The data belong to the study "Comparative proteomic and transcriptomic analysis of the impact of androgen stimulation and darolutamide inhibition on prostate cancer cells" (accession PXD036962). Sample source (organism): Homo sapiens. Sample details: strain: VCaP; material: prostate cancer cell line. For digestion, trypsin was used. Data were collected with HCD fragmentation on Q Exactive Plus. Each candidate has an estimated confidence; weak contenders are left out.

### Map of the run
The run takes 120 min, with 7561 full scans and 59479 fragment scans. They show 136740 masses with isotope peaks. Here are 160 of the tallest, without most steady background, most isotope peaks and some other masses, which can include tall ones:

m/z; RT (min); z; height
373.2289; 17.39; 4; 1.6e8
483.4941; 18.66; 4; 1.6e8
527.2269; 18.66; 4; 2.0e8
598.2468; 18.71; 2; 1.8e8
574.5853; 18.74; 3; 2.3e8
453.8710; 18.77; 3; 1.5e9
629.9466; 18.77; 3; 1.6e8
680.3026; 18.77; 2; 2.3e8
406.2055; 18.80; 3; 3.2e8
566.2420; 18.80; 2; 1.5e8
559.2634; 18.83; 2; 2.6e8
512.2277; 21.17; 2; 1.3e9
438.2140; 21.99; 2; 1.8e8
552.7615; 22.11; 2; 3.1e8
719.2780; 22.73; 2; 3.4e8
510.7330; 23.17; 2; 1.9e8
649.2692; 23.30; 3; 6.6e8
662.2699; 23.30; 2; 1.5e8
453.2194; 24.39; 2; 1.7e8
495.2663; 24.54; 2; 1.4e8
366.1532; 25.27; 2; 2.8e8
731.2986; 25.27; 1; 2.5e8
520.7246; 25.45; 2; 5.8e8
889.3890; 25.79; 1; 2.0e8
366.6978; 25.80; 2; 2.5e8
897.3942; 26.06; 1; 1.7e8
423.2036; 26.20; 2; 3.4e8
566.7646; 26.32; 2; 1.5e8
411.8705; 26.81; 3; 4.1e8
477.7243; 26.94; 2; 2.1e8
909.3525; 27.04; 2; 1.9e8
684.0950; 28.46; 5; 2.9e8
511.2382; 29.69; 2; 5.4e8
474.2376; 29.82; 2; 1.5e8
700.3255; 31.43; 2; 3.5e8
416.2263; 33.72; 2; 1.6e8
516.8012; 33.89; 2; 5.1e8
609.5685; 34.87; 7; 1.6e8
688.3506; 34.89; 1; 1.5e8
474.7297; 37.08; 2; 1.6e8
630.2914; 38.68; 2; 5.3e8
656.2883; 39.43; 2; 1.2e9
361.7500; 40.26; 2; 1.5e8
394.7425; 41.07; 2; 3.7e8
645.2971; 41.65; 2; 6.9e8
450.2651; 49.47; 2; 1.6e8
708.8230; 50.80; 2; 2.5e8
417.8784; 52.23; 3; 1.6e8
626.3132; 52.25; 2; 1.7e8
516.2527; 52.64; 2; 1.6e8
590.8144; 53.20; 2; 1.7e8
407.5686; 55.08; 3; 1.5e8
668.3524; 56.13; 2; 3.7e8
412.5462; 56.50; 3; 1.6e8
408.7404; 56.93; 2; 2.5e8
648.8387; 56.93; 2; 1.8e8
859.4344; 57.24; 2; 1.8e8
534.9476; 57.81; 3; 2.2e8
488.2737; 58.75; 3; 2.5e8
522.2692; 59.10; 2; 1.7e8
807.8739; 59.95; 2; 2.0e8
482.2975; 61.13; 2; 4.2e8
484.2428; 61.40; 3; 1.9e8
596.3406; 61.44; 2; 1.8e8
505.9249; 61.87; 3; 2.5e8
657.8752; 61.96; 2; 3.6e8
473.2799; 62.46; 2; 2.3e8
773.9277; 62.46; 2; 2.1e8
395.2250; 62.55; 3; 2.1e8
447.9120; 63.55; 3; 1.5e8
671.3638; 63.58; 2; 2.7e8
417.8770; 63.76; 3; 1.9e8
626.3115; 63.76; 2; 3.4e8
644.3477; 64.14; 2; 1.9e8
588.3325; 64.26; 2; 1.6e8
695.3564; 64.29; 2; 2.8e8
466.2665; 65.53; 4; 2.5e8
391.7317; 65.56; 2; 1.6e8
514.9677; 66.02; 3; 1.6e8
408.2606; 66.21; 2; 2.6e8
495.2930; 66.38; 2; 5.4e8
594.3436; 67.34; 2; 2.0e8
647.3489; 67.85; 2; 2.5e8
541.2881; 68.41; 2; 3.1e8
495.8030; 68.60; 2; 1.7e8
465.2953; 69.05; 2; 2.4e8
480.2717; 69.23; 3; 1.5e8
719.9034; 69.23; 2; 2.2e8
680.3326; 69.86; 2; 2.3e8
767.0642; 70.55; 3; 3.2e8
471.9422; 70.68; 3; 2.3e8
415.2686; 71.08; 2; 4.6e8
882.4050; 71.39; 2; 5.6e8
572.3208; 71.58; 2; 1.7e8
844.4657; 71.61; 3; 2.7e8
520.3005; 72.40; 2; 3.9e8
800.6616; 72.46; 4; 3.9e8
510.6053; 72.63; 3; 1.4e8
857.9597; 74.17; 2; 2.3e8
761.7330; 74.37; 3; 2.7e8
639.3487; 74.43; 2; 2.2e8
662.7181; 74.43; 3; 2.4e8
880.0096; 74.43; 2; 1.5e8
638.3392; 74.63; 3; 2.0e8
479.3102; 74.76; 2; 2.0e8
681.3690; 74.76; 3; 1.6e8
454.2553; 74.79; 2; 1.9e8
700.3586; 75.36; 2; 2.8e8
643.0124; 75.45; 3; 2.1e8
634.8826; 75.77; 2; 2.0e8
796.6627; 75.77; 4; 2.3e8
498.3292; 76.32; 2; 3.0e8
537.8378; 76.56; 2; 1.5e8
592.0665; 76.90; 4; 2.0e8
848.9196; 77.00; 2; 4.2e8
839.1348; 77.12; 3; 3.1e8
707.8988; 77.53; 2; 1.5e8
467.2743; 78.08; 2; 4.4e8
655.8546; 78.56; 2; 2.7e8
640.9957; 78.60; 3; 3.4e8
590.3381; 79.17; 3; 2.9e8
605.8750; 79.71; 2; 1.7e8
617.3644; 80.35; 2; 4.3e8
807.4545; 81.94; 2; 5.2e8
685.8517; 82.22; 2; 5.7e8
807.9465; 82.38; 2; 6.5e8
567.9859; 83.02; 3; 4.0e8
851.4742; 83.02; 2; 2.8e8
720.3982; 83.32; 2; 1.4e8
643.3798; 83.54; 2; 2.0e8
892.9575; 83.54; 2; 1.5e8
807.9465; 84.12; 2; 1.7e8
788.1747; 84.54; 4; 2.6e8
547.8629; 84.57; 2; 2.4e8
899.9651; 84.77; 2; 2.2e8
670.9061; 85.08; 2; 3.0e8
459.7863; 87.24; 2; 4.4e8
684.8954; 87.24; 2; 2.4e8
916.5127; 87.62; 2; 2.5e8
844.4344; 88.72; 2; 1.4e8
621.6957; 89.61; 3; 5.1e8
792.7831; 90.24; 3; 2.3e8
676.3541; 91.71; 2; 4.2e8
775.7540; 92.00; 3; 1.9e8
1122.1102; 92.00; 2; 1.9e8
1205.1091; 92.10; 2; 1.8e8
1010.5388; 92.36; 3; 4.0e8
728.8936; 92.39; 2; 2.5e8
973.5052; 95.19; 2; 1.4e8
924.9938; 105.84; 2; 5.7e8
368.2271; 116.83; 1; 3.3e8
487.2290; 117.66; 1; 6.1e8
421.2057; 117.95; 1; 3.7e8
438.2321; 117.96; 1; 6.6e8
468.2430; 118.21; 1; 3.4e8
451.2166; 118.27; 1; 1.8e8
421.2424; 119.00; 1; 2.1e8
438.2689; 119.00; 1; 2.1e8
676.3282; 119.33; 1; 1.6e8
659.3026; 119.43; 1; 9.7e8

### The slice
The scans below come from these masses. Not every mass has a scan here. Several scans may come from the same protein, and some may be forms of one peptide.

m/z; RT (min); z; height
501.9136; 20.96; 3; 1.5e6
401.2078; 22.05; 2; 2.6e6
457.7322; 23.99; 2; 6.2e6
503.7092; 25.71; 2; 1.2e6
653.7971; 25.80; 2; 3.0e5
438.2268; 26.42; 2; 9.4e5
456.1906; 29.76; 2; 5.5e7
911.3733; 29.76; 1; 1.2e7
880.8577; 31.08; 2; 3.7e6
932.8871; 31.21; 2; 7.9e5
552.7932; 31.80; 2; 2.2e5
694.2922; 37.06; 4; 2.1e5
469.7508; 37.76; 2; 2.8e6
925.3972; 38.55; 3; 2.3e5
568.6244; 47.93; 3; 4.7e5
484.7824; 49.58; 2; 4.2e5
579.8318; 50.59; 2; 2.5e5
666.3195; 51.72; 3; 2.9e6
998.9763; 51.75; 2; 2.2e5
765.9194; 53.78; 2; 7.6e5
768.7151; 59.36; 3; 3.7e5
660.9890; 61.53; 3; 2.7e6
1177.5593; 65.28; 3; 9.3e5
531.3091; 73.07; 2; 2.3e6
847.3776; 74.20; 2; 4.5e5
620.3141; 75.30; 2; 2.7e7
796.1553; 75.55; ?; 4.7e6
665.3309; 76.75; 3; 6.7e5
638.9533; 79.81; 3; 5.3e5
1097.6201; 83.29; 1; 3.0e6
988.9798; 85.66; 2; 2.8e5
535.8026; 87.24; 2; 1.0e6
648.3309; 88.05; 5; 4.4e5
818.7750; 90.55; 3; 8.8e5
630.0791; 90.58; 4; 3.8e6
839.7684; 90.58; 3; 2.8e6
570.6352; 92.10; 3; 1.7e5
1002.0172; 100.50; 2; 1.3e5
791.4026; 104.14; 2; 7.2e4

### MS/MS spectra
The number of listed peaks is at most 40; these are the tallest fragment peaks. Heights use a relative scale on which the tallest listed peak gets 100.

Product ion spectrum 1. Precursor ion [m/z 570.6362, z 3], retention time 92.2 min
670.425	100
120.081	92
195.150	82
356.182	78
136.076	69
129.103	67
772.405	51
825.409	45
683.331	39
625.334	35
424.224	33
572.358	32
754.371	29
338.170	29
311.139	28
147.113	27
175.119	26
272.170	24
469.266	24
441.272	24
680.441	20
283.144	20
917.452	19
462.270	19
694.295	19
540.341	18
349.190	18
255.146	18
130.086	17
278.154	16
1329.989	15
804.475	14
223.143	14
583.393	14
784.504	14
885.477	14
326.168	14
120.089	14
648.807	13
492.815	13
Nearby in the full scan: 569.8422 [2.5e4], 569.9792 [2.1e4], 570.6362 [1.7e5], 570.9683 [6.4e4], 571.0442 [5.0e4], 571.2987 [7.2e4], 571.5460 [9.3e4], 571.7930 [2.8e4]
Match: KNDPLDAAIFYLAMK 0.99
Source protein: DmX-like protein 1 (DMXL1, Q9Y485)
Assigned peaks:
120.08  immonium F
129.10  y1-H2O
130.09  y1-NH3
136.08  immonium Y
147.11  y1
278.15  y2
326.17  internal-DPL
349.19  y3
424.22  internal-IFY
462.27  y4
625.33  y5
683.33  b6
754.37  b7
772.41  y6
825.41  b8
885.48  y7

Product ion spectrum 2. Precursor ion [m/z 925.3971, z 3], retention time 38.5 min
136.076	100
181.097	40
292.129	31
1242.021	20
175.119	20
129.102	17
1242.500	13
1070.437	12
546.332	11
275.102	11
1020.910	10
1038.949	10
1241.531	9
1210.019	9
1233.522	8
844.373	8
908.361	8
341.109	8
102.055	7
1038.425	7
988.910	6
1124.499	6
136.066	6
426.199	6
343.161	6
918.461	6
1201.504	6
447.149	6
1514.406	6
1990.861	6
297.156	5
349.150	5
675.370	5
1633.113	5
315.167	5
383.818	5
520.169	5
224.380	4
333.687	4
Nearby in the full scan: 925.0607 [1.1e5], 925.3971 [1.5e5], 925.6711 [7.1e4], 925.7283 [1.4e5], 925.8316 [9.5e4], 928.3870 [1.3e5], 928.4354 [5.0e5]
Match: YQGDGIVEDEEETM[Oxidation]ENNEEKKDR selected as M+1 0.90
Source protein: Bcl-2-associated transcription factor 1 (BCLAF1, Q9NYF8)
Assigned peaks:
102.06  immonium E
136.08  immonium Y
175.12  y1
275.10  b2-NH3
292.13  b2
343.16  internal-GDGI
349.15  b3
447.15  b4-NH3
546.33  y4
675.37  y5
844.37  b8-H2O
918.46  y7
988.91  y16-CH4SO²⁺
1020.91  y16²⁺
1070.44  y17²⁺
1233.52  b21-H2O²⁺
1241.53  y21²⁺
1242.50  b21²⁺

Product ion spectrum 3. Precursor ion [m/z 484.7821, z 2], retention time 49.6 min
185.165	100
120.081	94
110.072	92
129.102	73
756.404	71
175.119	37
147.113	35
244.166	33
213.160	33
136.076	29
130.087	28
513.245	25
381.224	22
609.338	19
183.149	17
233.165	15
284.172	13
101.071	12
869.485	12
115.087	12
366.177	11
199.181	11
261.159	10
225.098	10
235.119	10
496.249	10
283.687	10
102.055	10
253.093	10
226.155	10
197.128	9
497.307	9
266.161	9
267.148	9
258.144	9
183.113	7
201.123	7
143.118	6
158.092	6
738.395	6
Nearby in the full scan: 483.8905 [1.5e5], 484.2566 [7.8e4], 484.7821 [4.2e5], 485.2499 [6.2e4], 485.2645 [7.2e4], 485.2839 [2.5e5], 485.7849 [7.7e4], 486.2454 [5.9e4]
Match: VLFLDHPK 0.99
Source protein: RNA exonuclease 4 (REXO4, Q9GZR2)
Assigned peaks:
110.07  immonium H
120.08  immonium F
129.10  y1-H2O
130.09  y1-NH3
147.11  y1
185.17  a2
213.16  b2
225.10  internal-DH-CO
226.16  y2-H2O
233.17  internal-LF-CO
235.12  internal-HP
244.17  y2
253.09  internal-DH
261.16  internal-LF
366.18  internal-LDH
381.22  y3
496.25  y4
513.25  internal-FLDH
609.34  y5
738.40  y6-H2O
756.40  y6
869.49  y7

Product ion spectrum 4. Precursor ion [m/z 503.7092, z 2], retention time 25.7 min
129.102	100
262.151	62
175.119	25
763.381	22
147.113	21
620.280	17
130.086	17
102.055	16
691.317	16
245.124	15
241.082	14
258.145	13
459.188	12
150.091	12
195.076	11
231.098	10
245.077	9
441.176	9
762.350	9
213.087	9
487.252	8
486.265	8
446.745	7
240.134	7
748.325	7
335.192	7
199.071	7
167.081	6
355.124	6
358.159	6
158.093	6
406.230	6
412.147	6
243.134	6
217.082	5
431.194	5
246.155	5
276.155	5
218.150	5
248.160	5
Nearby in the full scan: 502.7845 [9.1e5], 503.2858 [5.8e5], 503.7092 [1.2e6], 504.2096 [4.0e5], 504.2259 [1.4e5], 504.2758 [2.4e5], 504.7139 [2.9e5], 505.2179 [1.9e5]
Match: no reliable match

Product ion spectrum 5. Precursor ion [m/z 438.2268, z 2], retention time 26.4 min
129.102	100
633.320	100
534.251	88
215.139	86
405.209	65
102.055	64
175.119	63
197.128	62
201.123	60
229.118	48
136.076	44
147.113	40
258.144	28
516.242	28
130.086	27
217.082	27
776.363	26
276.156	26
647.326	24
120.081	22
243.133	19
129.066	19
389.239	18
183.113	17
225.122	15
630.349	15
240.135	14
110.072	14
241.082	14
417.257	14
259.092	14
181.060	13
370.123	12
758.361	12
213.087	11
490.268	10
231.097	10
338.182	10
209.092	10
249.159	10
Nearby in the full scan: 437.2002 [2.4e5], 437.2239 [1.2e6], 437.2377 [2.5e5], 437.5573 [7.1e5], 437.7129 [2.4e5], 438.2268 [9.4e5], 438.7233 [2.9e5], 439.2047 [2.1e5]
Match: ELVETER 0.90
Source protein: Triple functional domain protein (TRIO, O75962) (or a close relative)
Assigned peaks:
102.06  a1
175.12  y1
201.12  internal-VE-CO
213.09  internal-ET-H2O
215.14  a2
225.12  b2-H2O
229.12  internal-VE
231.10  internal-ET
243.13  b2
405.21  y3
516.24  y4-H2O
534.25  y4
633.32  y5

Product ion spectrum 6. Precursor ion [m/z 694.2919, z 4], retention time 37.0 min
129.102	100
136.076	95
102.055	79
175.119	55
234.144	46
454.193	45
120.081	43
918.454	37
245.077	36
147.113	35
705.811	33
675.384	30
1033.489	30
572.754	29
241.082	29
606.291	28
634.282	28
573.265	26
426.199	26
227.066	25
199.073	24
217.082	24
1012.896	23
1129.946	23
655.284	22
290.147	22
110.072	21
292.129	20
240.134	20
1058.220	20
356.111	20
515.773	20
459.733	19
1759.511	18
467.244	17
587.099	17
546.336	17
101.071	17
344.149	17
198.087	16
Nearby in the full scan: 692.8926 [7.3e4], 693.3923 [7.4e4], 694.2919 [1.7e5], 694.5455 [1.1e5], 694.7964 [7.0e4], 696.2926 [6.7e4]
Match: YQGDGIVEDEEETM[Oxidation]EN[Deamidated]NEEKKDR 0.85; alternatively anything else 0.15
Source protein: Bcl-2-associated transcription factor 1 (BCLAF1, Q9NYF8)
Assigned peaks:
101.07  immonium Q
102.06  immonium E
136.08  immonium Y
175.12  y1
290.15  y2
292.13  b2
459.73  y7²⁺
546.34  y4
606.29  a6
634.28  b6
655.28  y10²⁺
675.38  y5
705.81  y11²⁺
918.45  y7
1012.90  y16-NH3²⁺
1033.49  y8

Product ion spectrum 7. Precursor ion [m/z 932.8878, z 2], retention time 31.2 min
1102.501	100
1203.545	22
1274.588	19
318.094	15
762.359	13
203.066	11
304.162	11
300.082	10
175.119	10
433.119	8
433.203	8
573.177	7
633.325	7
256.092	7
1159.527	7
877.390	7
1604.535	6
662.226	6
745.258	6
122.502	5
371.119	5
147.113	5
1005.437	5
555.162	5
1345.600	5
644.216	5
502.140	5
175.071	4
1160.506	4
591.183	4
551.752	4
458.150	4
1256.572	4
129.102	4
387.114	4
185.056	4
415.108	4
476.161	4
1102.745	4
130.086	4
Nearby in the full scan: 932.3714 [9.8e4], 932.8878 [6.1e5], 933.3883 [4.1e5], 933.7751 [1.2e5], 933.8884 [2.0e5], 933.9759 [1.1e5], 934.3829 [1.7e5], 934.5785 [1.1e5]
Match: DSDDSAATPQDETVEER 0.99
Source protein: Triple functional domain protein (TRIO, O75962)
Assigned peaks:
175.07  a2
175.12  y1
185.06  b2-H2O
203.07  b2
300.08  b3-H2O
304.16  y2
318.09  b3
415.11  b4-H2O
433.12  b4
433.20  y3
502.14  b5-H2O
551.75  y9²⁺
573.18  b6-H2O
591.18  b6
633.33  y5
644.22  b7-H2O
662.23  b7
745.26  b8-H2O
762.36  y6
877.39  y7
1005.44  y8
1102.50  y9
1203.55  y10
1256.57  y11-H2O
1274.59  y11
1345.60  y12

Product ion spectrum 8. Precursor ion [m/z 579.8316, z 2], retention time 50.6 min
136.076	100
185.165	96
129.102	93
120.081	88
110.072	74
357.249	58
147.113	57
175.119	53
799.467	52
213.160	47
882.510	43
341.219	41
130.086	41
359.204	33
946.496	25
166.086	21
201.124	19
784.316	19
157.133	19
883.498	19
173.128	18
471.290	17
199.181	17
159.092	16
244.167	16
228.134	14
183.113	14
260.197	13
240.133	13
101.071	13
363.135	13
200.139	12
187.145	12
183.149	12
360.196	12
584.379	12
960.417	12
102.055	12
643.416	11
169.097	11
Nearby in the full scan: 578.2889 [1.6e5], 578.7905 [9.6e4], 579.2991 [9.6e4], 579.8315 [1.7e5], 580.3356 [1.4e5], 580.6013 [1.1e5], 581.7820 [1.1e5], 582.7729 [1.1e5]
Match: IVM[Oxidation]SQLNPLK 0.99
Source protein: Putative RRN3-like protein RRN3P1 (RRN3P1, Q2M238) (or a close relative)
Assigned peaks:
101.07  immonium Q
129.10  y1-H2O
130.09  y1-NH3
147.11  y1
185.17  a2
213.16  b2
260.20  y2
357.25  y3
360.20  b3
363.14  internal-M[Oxidation]SQ
471.29  y4
584.38  y5
799.47  y7
882.51  y8-CH4SO
946.50  y8

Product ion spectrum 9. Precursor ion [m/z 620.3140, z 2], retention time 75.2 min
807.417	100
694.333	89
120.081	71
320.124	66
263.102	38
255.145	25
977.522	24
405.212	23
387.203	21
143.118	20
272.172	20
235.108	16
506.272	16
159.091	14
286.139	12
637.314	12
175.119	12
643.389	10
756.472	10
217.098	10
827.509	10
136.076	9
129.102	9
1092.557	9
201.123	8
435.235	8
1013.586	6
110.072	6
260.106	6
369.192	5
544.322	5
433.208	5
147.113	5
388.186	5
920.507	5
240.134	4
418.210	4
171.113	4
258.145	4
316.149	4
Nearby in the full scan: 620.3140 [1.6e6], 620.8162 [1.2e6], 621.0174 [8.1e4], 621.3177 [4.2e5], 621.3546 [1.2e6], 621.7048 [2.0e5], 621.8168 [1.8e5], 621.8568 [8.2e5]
Match: FDGILGMAYPR 0.99
Source protein: Cathepsin D (CTSD, P07339)
Assigned peaks:
120.08  immonium F
136.08  immonium Y
143.12  internal-GI-CO
171.11  internal-GI
175.12  y1
235.11  a2
255.15  y2-NH3
260.11  internal-GMA
263.10  b2
272.17  y2
286.14  internal-DGI
320.12  b3
405.21  a4
418.21  y3-NH3
433.21  b4
435.24  y3
506.27  y4
637.31  y5
694.33  y6
807.42  y7
920.51  y8
977.52  y9
1092.56  y10

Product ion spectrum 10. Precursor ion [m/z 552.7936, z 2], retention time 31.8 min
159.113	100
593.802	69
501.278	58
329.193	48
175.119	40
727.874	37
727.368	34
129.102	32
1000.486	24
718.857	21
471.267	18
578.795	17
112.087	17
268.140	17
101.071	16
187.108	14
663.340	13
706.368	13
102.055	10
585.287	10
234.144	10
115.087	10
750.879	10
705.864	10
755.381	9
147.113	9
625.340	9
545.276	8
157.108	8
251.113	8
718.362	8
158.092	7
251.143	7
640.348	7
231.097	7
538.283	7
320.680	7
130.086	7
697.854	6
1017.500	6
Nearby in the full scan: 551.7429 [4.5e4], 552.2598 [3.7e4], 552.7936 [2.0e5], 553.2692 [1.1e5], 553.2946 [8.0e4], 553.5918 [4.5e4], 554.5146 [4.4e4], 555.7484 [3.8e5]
Match: EELEKLESK 0.60; alternatively RKLC[Carbamidomethyl]PESSK 0.05; alternatively anything else 0.35
The fragments do not clearly separate these candidates.
Source protein: Kinesin-like protein KIF16B (KIF16B, Q96L93), if the peptide is right
Assigned peaks, taking the likeliest candidate:
102.06  a1
129.10  y1-H2O
130.09  y1-NH3
147.11  y1
231.10  a2
234.14  y2

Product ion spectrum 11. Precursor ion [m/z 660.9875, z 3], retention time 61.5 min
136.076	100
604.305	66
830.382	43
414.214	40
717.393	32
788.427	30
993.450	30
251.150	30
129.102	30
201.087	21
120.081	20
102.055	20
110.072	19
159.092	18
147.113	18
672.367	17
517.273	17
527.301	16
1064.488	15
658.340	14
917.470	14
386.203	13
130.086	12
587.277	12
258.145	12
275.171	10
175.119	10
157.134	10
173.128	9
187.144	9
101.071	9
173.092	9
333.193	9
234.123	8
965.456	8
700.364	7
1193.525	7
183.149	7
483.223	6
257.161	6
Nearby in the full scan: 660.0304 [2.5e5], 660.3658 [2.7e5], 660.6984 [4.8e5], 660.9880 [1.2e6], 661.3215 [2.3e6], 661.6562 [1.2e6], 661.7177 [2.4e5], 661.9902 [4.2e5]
Match: LHYIMGDYAEALSNQQK 0.99
Source protein: Clustered mitochondria protein homolog (CLUH, O75153)
Assigned peaks:
101.07  immonium Q
102.06  immonium E
110.07  immonium H
129.10  y1-H2O
130.09  y1-NH3
136.08  immonium Y
147.11  y1
173.09  internal-AE-CO
201.09  internal-AE
251.15  b2
257.16  y2-H2O
258.15  y2-NH3
275.17  y2
386.20  y3-NH3
414.21  b3
517.27  y4
527.30  b4
587.28  y5-NH3
604.31  y5
658.34  b5
700.36  y6-NH3
717.39  y6
788.43  y7
830.38  b7
917.47  y8
965.46  a8
993.45  b8
1064.49  b9
1193.53  b10

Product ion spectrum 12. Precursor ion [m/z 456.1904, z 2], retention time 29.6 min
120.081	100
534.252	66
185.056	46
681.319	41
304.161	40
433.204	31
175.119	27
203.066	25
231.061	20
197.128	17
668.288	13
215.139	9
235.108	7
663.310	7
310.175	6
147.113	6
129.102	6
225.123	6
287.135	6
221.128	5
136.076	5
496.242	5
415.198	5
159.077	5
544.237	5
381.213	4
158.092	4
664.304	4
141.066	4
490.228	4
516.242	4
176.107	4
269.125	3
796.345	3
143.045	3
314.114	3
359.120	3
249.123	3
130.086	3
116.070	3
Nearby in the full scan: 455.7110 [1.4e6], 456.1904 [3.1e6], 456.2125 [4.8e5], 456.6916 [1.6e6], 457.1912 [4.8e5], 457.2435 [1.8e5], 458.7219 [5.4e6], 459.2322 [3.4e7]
Match: DDFTEER 0.99
Source protein: Succinate dehydrogenase [ubiquinone] iron-sulfur subunit, mitochondrial (SDHB, P21912)
Assigned peaks:
120.08  immonium F
158.09  y1-NH3
175.12  y1
203.07  a2
221.13  internal-FT-CO
231.06  b2
249.12  internal-FT
287.14  y2-NH3
304.16  y2
433.20  y3
516.24  y4-H2O
534.25  y4
663.31  y5-H2O
681.32  y5
796.35  y6

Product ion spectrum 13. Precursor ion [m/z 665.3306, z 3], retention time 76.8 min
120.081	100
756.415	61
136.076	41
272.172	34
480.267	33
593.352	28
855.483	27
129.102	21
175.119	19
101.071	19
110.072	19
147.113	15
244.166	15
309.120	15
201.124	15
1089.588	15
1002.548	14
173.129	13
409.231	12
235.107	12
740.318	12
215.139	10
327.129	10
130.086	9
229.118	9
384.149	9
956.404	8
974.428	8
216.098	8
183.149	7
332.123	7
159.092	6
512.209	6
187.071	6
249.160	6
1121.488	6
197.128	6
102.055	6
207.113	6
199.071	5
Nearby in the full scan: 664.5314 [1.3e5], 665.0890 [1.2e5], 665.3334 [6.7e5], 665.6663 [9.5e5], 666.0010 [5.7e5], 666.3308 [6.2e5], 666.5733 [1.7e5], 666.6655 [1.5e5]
Match: QSQGEIDFSFVYLAHPR 0.99
Source protein: DmX-like protein 1 (DMXL1, Q9Y485)
Assigned peaks:
101.07  a1
102.06  immonium E
110.07  immonium H
120.08  immonium F
136.08  immonium Y
175.12  y1
187.07  internal-GE
199.07  b2-NH3
201.12  internal-ID-CO
207.11  internal-FS-CO
216.10  b2
229.12  internal-ID
235.11  internal-FS
272.17  y2
327.13  b3-NH3
384.15  b4-NH3
409.23  y3
480.27  y4
512.21  b5-H2O
593.35  y5
740.32  b7-H2O
756.42  y6
855.48  y7
974.43  b9-H2O
1002.55  y8
1089.59  y9
1121.49  b10-H2O

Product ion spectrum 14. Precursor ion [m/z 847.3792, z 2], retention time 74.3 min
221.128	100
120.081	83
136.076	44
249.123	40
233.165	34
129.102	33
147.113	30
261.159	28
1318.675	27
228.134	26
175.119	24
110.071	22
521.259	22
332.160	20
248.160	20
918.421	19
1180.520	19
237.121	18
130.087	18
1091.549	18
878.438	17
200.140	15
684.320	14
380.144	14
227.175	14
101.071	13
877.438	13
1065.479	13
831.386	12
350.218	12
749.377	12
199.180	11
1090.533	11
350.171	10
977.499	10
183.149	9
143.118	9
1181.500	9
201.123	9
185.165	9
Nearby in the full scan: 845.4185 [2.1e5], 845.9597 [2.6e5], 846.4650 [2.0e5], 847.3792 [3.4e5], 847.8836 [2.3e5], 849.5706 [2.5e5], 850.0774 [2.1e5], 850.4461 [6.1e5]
Match: TFTYDFSFYSADTK selected as M+1 0.99
Source protein: Kinesin-like protein KIF16B (KIF16B, Q96L93)
Assigned peaks:
120.08  immonium F
129.10  y1-H2O
130.09  y1-NH3
136.08  immonium Y
147.11  y1
221.13  a2
248.16  y2
249.12  b2
332.16  b3-H2O
350.17  b3
380.14  internal-TYD
521.26  y5
684.32  y6
831.39  y7
918.42  y8
1065.48  y9
1180.52  y10

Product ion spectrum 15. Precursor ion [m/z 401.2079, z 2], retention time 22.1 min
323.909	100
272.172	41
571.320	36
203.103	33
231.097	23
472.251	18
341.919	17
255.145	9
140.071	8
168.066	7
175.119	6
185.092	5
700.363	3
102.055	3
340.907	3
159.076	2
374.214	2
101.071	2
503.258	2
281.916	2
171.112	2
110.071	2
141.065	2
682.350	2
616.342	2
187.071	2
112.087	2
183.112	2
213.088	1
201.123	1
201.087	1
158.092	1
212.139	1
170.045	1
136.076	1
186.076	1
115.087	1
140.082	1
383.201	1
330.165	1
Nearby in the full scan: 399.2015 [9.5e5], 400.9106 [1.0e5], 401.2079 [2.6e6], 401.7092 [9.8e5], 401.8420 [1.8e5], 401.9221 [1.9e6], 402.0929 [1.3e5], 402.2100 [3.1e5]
Match: TEVAEPR 0.99
Source protein: Decapping and exoribonuclease protein (DXO, O77932)
Assigned peaks:
102.06  immonium E
112.09  immonium R-NH3
158.09  y1-NH3
171.11  internal-VA
175.12  y1
201.09  internal-AE
203.10  a2
213.09  b2-H2O
231.10  b2
255.15  y2-NH3
272.17  y2
330.17  b3
383.20  y3-H2O
472.25  y4
571.32  y5
682.35  y6-H2O
700.36  y6

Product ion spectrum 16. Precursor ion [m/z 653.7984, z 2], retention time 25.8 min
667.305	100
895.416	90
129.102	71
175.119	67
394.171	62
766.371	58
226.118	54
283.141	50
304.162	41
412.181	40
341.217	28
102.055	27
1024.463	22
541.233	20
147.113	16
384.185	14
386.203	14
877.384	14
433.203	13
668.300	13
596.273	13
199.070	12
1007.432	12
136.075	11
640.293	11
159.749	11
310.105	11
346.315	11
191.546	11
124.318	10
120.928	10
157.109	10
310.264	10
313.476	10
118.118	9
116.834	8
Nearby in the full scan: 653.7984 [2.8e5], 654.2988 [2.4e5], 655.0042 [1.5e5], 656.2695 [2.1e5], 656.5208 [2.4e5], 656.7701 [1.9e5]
Match: GD[Dehydrated]KEEVAYEER 0.85; alternatively anything else 0.15
Source protein: Heme-binding protein 1 (HEBP1, Q9NRV9)
Assigned peaks:
102.06  immonium E
136.08  immonium Y
157.11  y1-H2O
175.12  y1
226.12  internal-D[Dehydrated]K
283.14  b3
304.16  y2
384.19  a4
394.17  b4-H2O
412.18  b4
433.20  y3
541.23  b5
596.27  y4
640.29  b6
667.31  y5
766.37  y6
895.42  y7
1007.43  y8-NH3
1024.46  y8

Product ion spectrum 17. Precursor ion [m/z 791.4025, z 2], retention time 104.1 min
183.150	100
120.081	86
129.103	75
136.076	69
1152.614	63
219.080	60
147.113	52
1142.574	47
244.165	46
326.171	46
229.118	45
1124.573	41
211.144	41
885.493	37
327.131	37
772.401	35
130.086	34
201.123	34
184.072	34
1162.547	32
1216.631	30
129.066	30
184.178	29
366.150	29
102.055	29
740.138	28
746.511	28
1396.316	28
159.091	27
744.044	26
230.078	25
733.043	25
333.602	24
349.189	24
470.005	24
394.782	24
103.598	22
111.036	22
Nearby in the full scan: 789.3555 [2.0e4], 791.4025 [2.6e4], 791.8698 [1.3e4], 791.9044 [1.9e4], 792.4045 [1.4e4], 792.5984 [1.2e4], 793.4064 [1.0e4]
Relative to scan 1, the neutral mass is about 128.10 Da lighter. Recurring here: that scan's y1, y3, y6 and y7.
Match: NDPLDAAIFYLAMK 0.99
Source protein: DmX-like protein 1 (DMXL1, Q9Y485)
Assigned peaks:
120.08  immonium F
129.10  y1-H2O
130.09  y1-NH3
136.08  immonium Y
147.11  y1
230.08  b2
326.17  internal-DPL
327.13  b3
349.19  y3
772.40  y6
885.49  y7

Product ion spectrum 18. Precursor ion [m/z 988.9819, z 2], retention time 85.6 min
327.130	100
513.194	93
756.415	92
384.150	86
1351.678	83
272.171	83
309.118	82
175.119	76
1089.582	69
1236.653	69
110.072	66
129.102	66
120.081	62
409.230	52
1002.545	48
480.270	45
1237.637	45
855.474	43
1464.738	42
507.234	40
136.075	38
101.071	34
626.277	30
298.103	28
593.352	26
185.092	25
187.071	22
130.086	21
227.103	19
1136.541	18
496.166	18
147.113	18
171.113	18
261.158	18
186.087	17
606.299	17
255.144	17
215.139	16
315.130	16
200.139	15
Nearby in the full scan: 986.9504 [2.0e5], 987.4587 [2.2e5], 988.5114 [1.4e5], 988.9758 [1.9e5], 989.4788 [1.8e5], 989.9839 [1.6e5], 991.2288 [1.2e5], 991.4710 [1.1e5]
Relative to scan 13, this peptide measures about 17.02 Da lighter. Recurring here: scan 13's y2, y3, y4, y5, y6, y7, y8 and y9.
Match: [Gln->pyro-Glu]-QSQGEIDFSFVYLAHPR 0.99
Source protein: DmX-like protein 1 (DMXL1, Q9Y485)
Assigned peaks:
101.07  immonium Q
110.07  immonium H
120.08  immonium F
136.08  immonium Y
175.12  y1
186.09  internal-QG
187.07  internal-GE
255.14  y2-NH3
272.17  y2
309.12  b3-H2O
315.13  internal-QGE
327.13  b3
384.15  b4
409.23  y3
480.27  y4
496.17  b5-NH3
513.19  b5
593.35  y5
626.28  b6
756.42  y6
855.47  y7
1002.55  y8
1089.58  y9
1236.65  y10
1351.68  y11

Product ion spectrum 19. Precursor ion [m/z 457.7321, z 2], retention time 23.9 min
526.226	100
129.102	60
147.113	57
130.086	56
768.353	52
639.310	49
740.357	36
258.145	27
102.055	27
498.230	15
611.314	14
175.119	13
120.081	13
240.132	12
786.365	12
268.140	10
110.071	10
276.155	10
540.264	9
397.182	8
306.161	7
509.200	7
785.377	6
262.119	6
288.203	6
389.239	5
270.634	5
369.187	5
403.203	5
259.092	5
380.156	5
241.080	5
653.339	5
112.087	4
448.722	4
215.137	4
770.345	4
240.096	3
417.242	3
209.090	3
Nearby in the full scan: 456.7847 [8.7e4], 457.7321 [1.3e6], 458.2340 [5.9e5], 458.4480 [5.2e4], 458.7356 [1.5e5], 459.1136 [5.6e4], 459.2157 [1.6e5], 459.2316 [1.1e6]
Match: [Gln->pyro-Glu]-QREELEK 0.99
Source protein: Kinesin-like protein KIF16B (KIF16B, Q96L93) (or a close relative)
Assigned peaks:
102.06  immonium E
112.09  immonium R-NH3
129.10  y1-H2O
130.09  y1-NH3
147.11  y1
241.08  internal-EE-H2O
258.15  y2-H2O
259.09  internal-EE
268.14  b2
276.16  y2
369.19  a3
380.16  b3-NH3
389.24  y3
397.18  b3
448.72  prec-H2O²⁺
498.23  a4
509.20  b4-NH3
526.23  b4
611.31  a5
639.31  b5
740.36  a6
768.35  b6

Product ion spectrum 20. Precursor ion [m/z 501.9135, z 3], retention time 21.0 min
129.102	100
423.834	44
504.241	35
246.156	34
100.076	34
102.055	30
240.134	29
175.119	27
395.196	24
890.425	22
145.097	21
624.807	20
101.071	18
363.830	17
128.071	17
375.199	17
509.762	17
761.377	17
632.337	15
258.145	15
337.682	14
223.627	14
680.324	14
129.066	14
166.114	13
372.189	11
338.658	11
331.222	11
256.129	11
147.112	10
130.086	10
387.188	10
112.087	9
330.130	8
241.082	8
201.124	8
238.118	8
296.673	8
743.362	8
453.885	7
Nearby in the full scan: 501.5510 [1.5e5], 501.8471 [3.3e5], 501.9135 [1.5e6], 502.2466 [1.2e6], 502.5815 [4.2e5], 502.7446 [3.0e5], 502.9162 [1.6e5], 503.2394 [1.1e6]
Match: [Formyl]-VQTEKEEKEEAR 0.90
Source protein: Pre-mRNA-processing factor 40 homolog A (PRPF40A, O75400)
Assigned peaks:
100.08  a1
101.07  immonium Q
102.06  immonium E
112.09  immonium R-NH3
128.07  b1
175.12  y1
238.12  b2-H2O
240.13  internal-EK-H2O
246.16  y2
256.13  b2
258.15  internal-EK
330.13  internal-EEA
375.20  y3
387.19  internal-EKE
504.24  y4
509.76  y8²⁺
624.81  y10²⁺
632.34  y5
680.32  y11-NH3²⁺
743.36  b6
761.38  y6
890.43  y7

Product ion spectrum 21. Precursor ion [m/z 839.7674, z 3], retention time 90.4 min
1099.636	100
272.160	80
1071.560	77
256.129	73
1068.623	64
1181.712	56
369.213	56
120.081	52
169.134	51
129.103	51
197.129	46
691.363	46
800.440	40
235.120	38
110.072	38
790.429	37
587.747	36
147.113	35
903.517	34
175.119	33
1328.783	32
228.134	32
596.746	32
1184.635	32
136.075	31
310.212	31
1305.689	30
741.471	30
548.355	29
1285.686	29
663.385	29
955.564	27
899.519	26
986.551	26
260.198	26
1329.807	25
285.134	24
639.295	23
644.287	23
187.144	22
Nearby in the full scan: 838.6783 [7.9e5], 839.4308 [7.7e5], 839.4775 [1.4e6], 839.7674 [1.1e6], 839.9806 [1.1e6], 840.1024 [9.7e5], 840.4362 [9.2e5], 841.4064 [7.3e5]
Match: AM[Oxidation]ESHKDEFTIIPVLVGALSESK 0.90
Source protein: Protein MEMO1 (MEMO1, Q9Y316)
Assigned peaks:
110.07  immonium H
120.08  immonium F
129.10  y1-H2O
147.11  y1
228.13  internal-VGA
272.16  internal-ALS
310.21  internal-IPV
587.75  b10-H2O²⁺
596.75  b10²⁺
644.29  b11-H2O²⁺
691.36  y7
790.43  y8
903.52  y9
1099.64  y11

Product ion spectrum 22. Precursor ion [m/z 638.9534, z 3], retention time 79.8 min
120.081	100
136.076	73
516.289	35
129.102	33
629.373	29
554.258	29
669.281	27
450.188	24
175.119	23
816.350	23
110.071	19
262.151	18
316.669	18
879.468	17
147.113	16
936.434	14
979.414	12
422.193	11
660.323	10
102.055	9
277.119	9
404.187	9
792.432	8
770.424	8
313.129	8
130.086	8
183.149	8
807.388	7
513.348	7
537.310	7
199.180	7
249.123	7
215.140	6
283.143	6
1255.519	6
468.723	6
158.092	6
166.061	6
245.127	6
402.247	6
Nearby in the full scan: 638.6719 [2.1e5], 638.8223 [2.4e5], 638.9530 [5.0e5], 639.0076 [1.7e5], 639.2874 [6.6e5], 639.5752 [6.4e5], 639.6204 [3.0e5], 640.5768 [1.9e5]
Match: [Formyl]-HFHPLFEYFDYESR 0.90
Source protein: Vacuolar protein sorting-associated protein 35 (VPS35, Q96QK1)
Assigned peaks:
102.06  immonium E
110.07  immonium H
120.08  immonium F
136.08  immonium Y
158.09  y1-NH3
166.06  b1
175.12  y1
245.13  y2-NH3
249.12  internal-FE-CO
262.15  y2
277.12  internal-FE
313.13  b2
422.19  a3
450.19  b3
468.72  b7²⁺
554.26  y4
660.32  b5
669.28  y5
807.39  b6
816.35  y6
936.43  b7
979.41  y7
1255.52  y9

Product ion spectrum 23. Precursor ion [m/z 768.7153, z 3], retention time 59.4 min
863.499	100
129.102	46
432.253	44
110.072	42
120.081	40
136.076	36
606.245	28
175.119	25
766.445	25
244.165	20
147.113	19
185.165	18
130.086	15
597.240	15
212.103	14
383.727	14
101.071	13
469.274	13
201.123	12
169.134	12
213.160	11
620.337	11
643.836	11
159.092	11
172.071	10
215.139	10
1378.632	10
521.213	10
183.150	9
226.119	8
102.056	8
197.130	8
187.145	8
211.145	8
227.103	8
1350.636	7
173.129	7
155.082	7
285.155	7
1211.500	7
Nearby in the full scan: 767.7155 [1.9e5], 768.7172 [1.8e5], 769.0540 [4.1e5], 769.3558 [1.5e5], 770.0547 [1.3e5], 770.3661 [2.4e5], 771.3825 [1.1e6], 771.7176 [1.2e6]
Match: M[Oxidation]ESM[Oxidation]NRPYTSLVPPLSPQPK 0.90
Source protein: Ras-associated and pleckstrin homology domains-containing protein 1 (RAPH1, Q70E73)
Assigned peaks:
101.07  immonium Q
102.06  immonium E
129.10  y1-H2O
130.09  y1-NH3
136.08  immonium Y
147.11  y1
169.13  internal-VP-CO
173.13  internal-SL-CO
183.15  internal-PL-CO
185.17  internal-LV-CO
197.13  internal-VP
201.12  internal-SL
211.15  internal-PL
213.16  internal-LV
226.12  internal-PQ
244.17  y2
383.73  y7²⁺
432.25  y8²⁺
469.27  y4
521.21  b8²⁺
606.25  b10-H2O²⁺
620.34  internal-PPLSPQ
766.45  y7
863.50  y8

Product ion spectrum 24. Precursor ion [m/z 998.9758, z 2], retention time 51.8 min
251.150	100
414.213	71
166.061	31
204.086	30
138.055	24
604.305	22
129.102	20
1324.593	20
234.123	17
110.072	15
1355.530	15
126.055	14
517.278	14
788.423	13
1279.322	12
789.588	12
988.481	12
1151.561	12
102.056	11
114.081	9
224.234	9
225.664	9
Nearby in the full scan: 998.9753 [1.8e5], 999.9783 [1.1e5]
Compared with scan 11, the neutral mass is about 16.00 Da heavier. Recurring here: that scan's b2, b3, y4, y5 and y7.
Match: LHYIM[Oxidation]GDYAEALSNQQK 0.90
Source protein: Clustered mitochondria protein homolog (CLUH, O75153)
Assigned peaks:
102.06  immonium E
110.07  immonium H
129.10  y1-H2O
251.15  b2
414.21  b3
517.28  y4
604.31  y5
788.42  y7
1151.56  y10

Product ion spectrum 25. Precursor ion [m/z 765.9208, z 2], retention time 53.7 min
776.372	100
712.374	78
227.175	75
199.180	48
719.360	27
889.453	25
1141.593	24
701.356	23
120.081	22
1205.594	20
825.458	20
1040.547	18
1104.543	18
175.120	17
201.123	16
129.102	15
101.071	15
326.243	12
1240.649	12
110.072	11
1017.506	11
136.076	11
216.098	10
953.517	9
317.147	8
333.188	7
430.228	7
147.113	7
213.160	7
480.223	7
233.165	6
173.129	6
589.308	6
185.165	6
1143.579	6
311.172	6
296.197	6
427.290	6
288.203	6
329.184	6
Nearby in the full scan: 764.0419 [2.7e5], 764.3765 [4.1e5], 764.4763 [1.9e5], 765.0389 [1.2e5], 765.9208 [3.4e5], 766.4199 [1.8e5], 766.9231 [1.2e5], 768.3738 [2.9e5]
Match: LLVTSQLPQAM[Oxidation]GTR 0.99
Source protein: Transmembrane protein 268 (TMEM268, Q5VZI3)
Assigned peaks:
101.07  immonium Q
173.13  internal-VT-CO
175.12  y1
185.17  internal-LV-CO
199.18  a2
201.12  internal-VT
213.16  internal-LV
216.10  internal-SQ
227.18  b2
311.17  internal-SQL-H2O
317.15  internal-TSQ
326.24  b3
329.18  internal-SQL
333.19  y3
427.29  b4
430.23  internal-TSQL
480.22  y4
712.37  y7-CH4SO
776.37  y7
825.46  y8-CH4SO
889.45  y8
953.52  y9-CH4SO
1017.51  y9
1040.55  y10-CH4SO
1104.54  y10
1141.59  y11-CH4SO
1205.59  y11

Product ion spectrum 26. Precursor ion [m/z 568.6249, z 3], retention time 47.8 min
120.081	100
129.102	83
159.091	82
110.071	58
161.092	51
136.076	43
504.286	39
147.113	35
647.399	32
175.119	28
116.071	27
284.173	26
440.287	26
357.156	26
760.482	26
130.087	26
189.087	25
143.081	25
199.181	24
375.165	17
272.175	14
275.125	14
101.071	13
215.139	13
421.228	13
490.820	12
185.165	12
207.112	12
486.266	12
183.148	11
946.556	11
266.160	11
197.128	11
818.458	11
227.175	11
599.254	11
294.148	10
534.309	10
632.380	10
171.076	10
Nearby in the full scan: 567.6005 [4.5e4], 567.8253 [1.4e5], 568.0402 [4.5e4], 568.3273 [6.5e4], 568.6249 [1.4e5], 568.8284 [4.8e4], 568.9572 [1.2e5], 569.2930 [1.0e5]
Match: TSFQDHAVWKPLM[Oxidation]K 0.90
Source protein: Armadillo repeat-containing protein 8 (ARMC8, Q8IUR7)
Assigned peaks:
101.07  immonium Q
110.07  immonium H
120.08  immonium F
129.10  y1-H2O
130.09  y1-NH3
147.11  y1
159.09  immonium W
161.09  a2
171.08  b2-H2O
189.09  b2
294.15  y2
440.29  y4-CH4SO
504.29  y4
632.38  y5
818.46  y6
Apparently also in the isolation window: STWLILHHK/2 at m/z 567.82, with y2 284.17, b3 375.17, y3 421.23, y5 647.40, y6 760.48, y7 946.56

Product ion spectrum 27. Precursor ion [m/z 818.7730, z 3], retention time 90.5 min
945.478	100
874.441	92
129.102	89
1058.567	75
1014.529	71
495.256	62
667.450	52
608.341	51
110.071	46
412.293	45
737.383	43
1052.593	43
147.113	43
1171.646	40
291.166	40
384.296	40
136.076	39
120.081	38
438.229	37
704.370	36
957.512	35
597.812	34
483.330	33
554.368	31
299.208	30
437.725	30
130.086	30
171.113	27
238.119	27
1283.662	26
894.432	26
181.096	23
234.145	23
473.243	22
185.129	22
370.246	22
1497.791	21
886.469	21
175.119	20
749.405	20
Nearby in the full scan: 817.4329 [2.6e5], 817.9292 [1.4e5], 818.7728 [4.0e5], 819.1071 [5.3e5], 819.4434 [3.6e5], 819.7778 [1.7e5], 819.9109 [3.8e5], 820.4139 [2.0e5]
Match: LPATTLGGACLQASRGAQTAAATAPR 0.45; alternatively anything else 0.55
Source protein: Succinate dehydrogenase [ubiquinone] iron-sulfur subunit, mitochondrial (SDHB, P21912), if the peptide is right
Assigned peaks:
175.12  y1
749.41  b16²⁺
886.47  y9
957.51  y10
1014.53  y11
1497.79  b16

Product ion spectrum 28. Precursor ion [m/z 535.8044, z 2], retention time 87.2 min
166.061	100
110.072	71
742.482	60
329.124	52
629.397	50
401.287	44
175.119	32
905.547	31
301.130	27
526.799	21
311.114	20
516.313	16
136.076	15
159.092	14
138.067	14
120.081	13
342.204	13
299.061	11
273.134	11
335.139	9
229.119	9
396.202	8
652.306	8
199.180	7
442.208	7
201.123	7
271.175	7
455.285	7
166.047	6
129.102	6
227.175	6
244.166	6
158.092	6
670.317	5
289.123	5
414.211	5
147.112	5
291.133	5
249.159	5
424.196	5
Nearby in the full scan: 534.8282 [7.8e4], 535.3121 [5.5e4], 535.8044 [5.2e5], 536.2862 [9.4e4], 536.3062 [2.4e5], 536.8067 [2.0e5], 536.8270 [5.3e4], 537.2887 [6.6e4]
Match: [Formyl]-HYILDLLR 0.90
Source protein: Clustered mitochondria protein homolog (CLUH, O75153)
Assigned peaks:
110.07  immonium H
136.08  immonium Y
138.07  a1
158.09  y1-NH3
166.06  b1
175.12  y1
199.18  internal-IL-CO
201.12  internal-LD-CO
227.18  internal-IL
229.12  internal-LD
271.18  y2-NH3
301.13  a2
311.11  b2-H2O
329.12  b2
342.20  internal-ILD
401.29  y3
414.21  a3
424.20  b3-H2O
442.21  b3
455.29  internal-ILDL
516.31  y4
526.80  prec-H2O²⁺
629.40  y5
652.31  b5-H2O
670.32  b5
742.48  y6
905.55  y7

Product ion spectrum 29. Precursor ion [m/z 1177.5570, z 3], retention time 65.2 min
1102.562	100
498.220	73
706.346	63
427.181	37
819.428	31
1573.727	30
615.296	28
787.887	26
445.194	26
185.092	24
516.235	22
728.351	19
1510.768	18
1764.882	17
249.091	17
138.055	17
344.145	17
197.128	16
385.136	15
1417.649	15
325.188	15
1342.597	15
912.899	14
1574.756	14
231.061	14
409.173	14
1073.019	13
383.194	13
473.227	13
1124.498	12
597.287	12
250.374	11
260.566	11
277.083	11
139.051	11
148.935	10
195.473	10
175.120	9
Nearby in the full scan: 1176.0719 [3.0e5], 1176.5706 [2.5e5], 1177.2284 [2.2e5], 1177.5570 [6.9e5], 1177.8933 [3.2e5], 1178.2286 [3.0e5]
Match: DDLTAVQGTTPYTHSNPGTPIN[Deamidated]M[Oxidation]PWLGSTQTGR 0.85; alternatively anything else 0.15
Source protein: DmX-like protein 1 (DMXL1, Q9Y485)
Assigned peaks:
175.12  y1
231.06  b2
344.15  b3
427.18  b4-H2O
445.19  b4
498.22  b5-H2O
516.24  b5
597.29  b6-H2O
615.30  b6
706.35  y7
787.89  y14²⁺
819.43  y8
1102.56  y10
1510.77  y14-CH4SO
1574.76  y14

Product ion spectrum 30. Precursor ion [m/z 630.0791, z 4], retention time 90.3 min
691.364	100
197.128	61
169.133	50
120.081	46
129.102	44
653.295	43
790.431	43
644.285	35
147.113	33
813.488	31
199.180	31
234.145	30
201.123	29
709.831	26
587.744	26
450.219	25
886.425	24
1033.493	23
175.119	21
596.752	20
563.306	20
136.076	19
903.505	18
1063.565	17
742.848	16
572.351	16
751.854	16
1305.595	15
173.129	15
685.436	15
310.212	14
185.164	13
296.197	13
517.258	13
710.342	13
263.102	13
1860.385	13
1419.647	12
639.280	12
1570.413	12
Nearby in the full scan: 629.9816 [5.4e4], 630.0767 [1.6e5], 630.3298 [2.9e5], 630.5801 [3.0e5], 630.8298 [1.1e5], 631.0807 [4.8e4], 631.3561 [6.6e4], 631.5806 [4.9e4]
Same neutral mass as scan 21, in a different charge state and at about the same time. The peaks in common include that scan's b10²⁺, y1, y7 and y8.
Match: AM[Oxidation]ESHKDEFTIIPVLVGALSESK 0.90
Source protein: Protein MEMO1 (MEMO1, Q9Y316)
Assigned peaks:
120.08  immonium F
129.10  y1-H2O
147.11  y1
169.13  internal-PV-CO
173.13  internal-LS-CO
197.13  internal-PV
201.12  internal-LS
234.15  y2
310.21  internal-IPV
450.22  y4
563.31  y5
587.74  b10-H2O²⁺
596.75  b10²⁺
644.29  b11-H2O²⁺
653.30  b11²⁺
691.36  y7
709.83  b12²⁺
790.43  y8

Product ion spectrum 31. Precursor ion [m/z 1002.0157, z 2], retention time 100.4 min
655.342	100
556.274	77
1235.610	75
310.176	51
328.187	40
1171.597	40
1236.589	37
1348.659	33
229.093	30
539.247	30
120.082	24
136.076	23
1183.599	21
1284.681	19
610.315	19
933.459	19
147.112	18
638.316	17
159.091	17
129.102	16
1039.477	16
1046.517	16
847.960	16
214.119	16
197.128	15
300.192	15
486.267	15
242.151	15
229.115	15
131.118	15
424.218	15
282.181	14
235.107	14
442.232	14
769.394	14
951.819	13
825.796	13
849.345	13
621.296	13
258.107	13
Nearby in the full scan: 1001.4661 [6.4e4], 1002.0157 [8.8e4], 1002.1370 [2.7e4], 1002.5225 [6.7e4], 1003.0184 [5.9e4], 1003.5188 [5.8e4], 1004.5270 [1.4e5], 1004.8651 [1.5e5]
Match: [Formyl]-ISVNNVLPVFDNLM[Oxidation]QQK 0.80; alternatively anything else 0.20
Source protein: Cathepsin D (CTSD, P07339), if the peptide is right
Assigned peaks:
120.08  immonium F
129.10  y1-H2O
147.11  y1
197.13  internal-PV
214.12  internal-VN
229.09  internal-NN
229.12  b2
300.19  a3
310.18  b3-H2O
328.19  b3
424.22  b4-H2O
442.23  b4
486.27  y4-CH4SO
539.25  b5-NH3
556.27  b5
638.32  b6-NH3
655.34  b6
1039.48  y8
1235.61  y10

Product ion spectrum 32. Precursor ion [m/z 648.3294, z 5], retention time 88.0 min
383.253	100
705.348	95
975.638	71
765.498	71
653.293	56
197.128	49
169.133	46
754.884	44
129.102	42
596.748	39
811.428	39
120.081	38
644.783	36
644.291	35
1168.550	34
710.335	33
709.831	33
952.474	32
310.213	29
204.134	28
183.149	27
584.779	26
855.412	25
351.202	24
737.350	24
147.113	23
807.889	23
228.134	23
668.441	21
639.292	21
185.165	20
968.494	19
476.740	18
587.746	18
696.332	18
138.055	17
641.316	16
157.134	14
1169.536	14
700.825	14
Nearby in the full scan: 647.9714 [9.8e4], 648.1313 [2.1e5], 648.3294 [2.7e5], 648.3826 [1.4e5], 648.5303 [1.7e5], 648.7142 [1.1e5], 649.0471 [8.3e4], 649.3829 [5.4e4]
Match: AM[Oxidation]ESHKDEFTIIPVLVGALSESKEQEFGK selected as M+2 0.90
Source protein: Protein MEMO1 (MEMO1, Q9Y316)
Assigned peaks:
120.08  immonium F
129.10  y1-H2O
147.11  y1
169.13  internal-PV-CO
197.13  internal-PV
204.13  y2
228.13  internal-VGA
310.21  internal-IPV
351.20  y3
476.74  y8²⁺
584.78  y10²⁺
587.75  b10-H2O²⁺
596.75  b10²⁺
641.32  y11²⁺
644.29  b11-H2O²⁺
644.78  b11-NH3²⁺
653.29  b11²⁺
700.83  b12-H2O²⁺
705.35  y13²⁺
709.83  b12²⁺
710.34  b12²⁺ iso1
737.35  y6
754.88  y14²⁺
807.89  b14²⁺
811.43  y15²⁺
952.47  y8
1168.55  y10

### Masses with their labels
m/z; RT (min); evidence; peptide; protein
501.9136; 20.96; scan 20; [Formyl]-VQTEKEEKEEAR; PRPF40A
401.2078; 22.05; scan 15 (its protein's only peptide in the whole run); TEVAEPR; DXO (rests on one peptide)
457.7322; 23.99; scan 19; [Gln->pyro-Glu]-QREELEK; KIF16B (or a close relative)
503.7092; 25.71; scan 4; not assigned; -
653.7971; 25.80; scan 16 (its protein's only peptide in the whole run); GD[Dehydrated]KEEVAYEER; HEBP1 (rests on one peptide)
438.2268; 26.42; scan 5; ELVETER; TRIO (or a close relative)
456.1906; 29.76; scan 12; DDFTEER; SDHB
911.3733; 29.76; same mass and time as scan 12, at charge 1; DDFTEER; SDHB
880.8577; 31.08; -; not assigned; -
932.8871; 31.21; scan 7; DSDDSAATPQDETVEER; TRIO
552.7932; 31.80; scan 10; EELEKLESK (uncertain); KIF16B, if the peptide is right
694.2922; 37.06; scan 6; YQGDGIVEDEEETM[Oxidation]EN[Deamidated]NEEKKDR; BCLAF1
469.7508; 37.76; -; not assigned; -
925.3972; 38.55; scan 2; YQGDGIVEDEEETM[Oxidation]ENNEEKKDR selected as M+1; BCLAF1
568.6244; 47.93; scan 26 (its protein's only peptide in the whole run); TSFQDHAVWKPLM[Oxidation]K; ARMC8 (rests on one peptide)
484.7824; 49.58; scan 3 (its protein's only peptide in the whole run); VLFLDHPK; REXO4 (rests on one peptide)
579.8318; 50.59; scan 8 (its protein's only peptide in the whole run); IVM[Oxidation]SQLNPLK; RRN3P1 (or a close relative) (rests on one peptide)
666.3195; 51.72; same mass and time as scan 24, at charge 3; LHYIM[Oxidation]GDYAEALSNQQK; CLUH
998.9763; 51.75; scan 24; LHYIM[Oxidation]GDYAEALSNQQK; CLUH
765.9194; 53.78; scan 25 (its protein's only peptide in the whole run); LLVTSQLPQAM[Oxidation]GTR; TMEM268 (rests on one peptide)
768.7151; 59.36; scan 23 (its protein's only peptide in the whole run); M[Oxidation]ESM[Oxidation]NRPYTSLVPPLSPQPK; RAPH1 (rests on one peptide)
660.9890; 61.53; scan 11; LHYIMGDYAEALSNQQK; CLUH
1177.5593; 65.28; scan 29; DDLTAVQGTTPYTHSNPGTPIN[Deamidated]M[Oxidation]PWLGSTQTGR; DMXL1
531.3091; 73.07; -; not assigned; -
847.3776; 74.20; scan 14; TFTYDFSFYSADTK selected as M+1; KIF16B
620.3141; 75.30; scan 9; FDGILGMAYPR; CTSD
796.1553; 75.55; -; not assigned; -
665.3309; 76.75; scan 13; QSQGEIDFSFVYLAHPR; DMXL1
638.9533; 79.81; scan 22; [Formyl]-HFHPLFEYFDYESR; VPS35
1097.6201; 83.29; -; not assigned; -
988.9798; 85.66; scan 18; [Gln->pyro-Glu]-QSQGEIDFSFVYLAHPR; DMXL1
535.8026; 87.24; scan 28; [Formyl]-HYILDLLR; CLUH
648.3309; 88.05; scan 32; AM[Oxidation]ESHKDEFTIIPVLVGALSESKEQEFGK selected as M+2; MEMO1
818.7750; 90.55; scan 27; LPATTLGGACLQASRGAQTAAATAPR (only a guess); SDHB, if the peptide is right
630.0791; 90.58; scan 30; AM[Oxidation]ESHKDEFTIIPVLVGALSESK; MEMO1
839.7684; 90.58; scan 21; AM[Oxidation]ESHKDEFTIIPVLVGALSESK; MEMO1
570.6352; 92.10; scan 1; KNDPLDAAIFYLAMK; DMXL1
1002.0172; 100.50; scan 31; [Formyl]-ISVNNVLPVFDNLM[Oxidation]QQK (uncertain); CTSD, if the peptide is right
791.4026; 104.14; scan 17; NDPLDAAIFYLAMK; DMXL1

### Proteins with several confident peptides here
- Scans 1, 13, 17, 18 and 29: 4 peptides of DmX-like protein 1 (DMXL1, Q9Y485). These scans cover residues 216-232, 1633-1647 and 2702-2734 of its 3027 residues.
- Scans 5 and 7: 2 peptides of Triple functional domain protein (TRIO, O75962). These scans cover residues 1817-1833 and 1976-1982 of its 3097 residues. 1 of the peptides could also come from a close relative.
- Scans 11, 24 and 28: 2 peptides of Clustered mitochondria protein homolog (CLUH, O75153). These scans cover residues 561-568 and 1029-1045 of its 1309 residues.
- Scans 14 and 19: 2 peptides of Kinesin-like protein KIF16B (KIF16B, Q96L93). These scans cover residues 55-68 and 602-608 of its 1317 residues. 1 of the peptides could also come from a close relative. Scan 10 may belong here too.
- Scans 21, 30 and 32: 2 peptides of Protein MEMO1 (MEMO1, Q9Y316). These scans cover residues 143-171 of its 297 residues.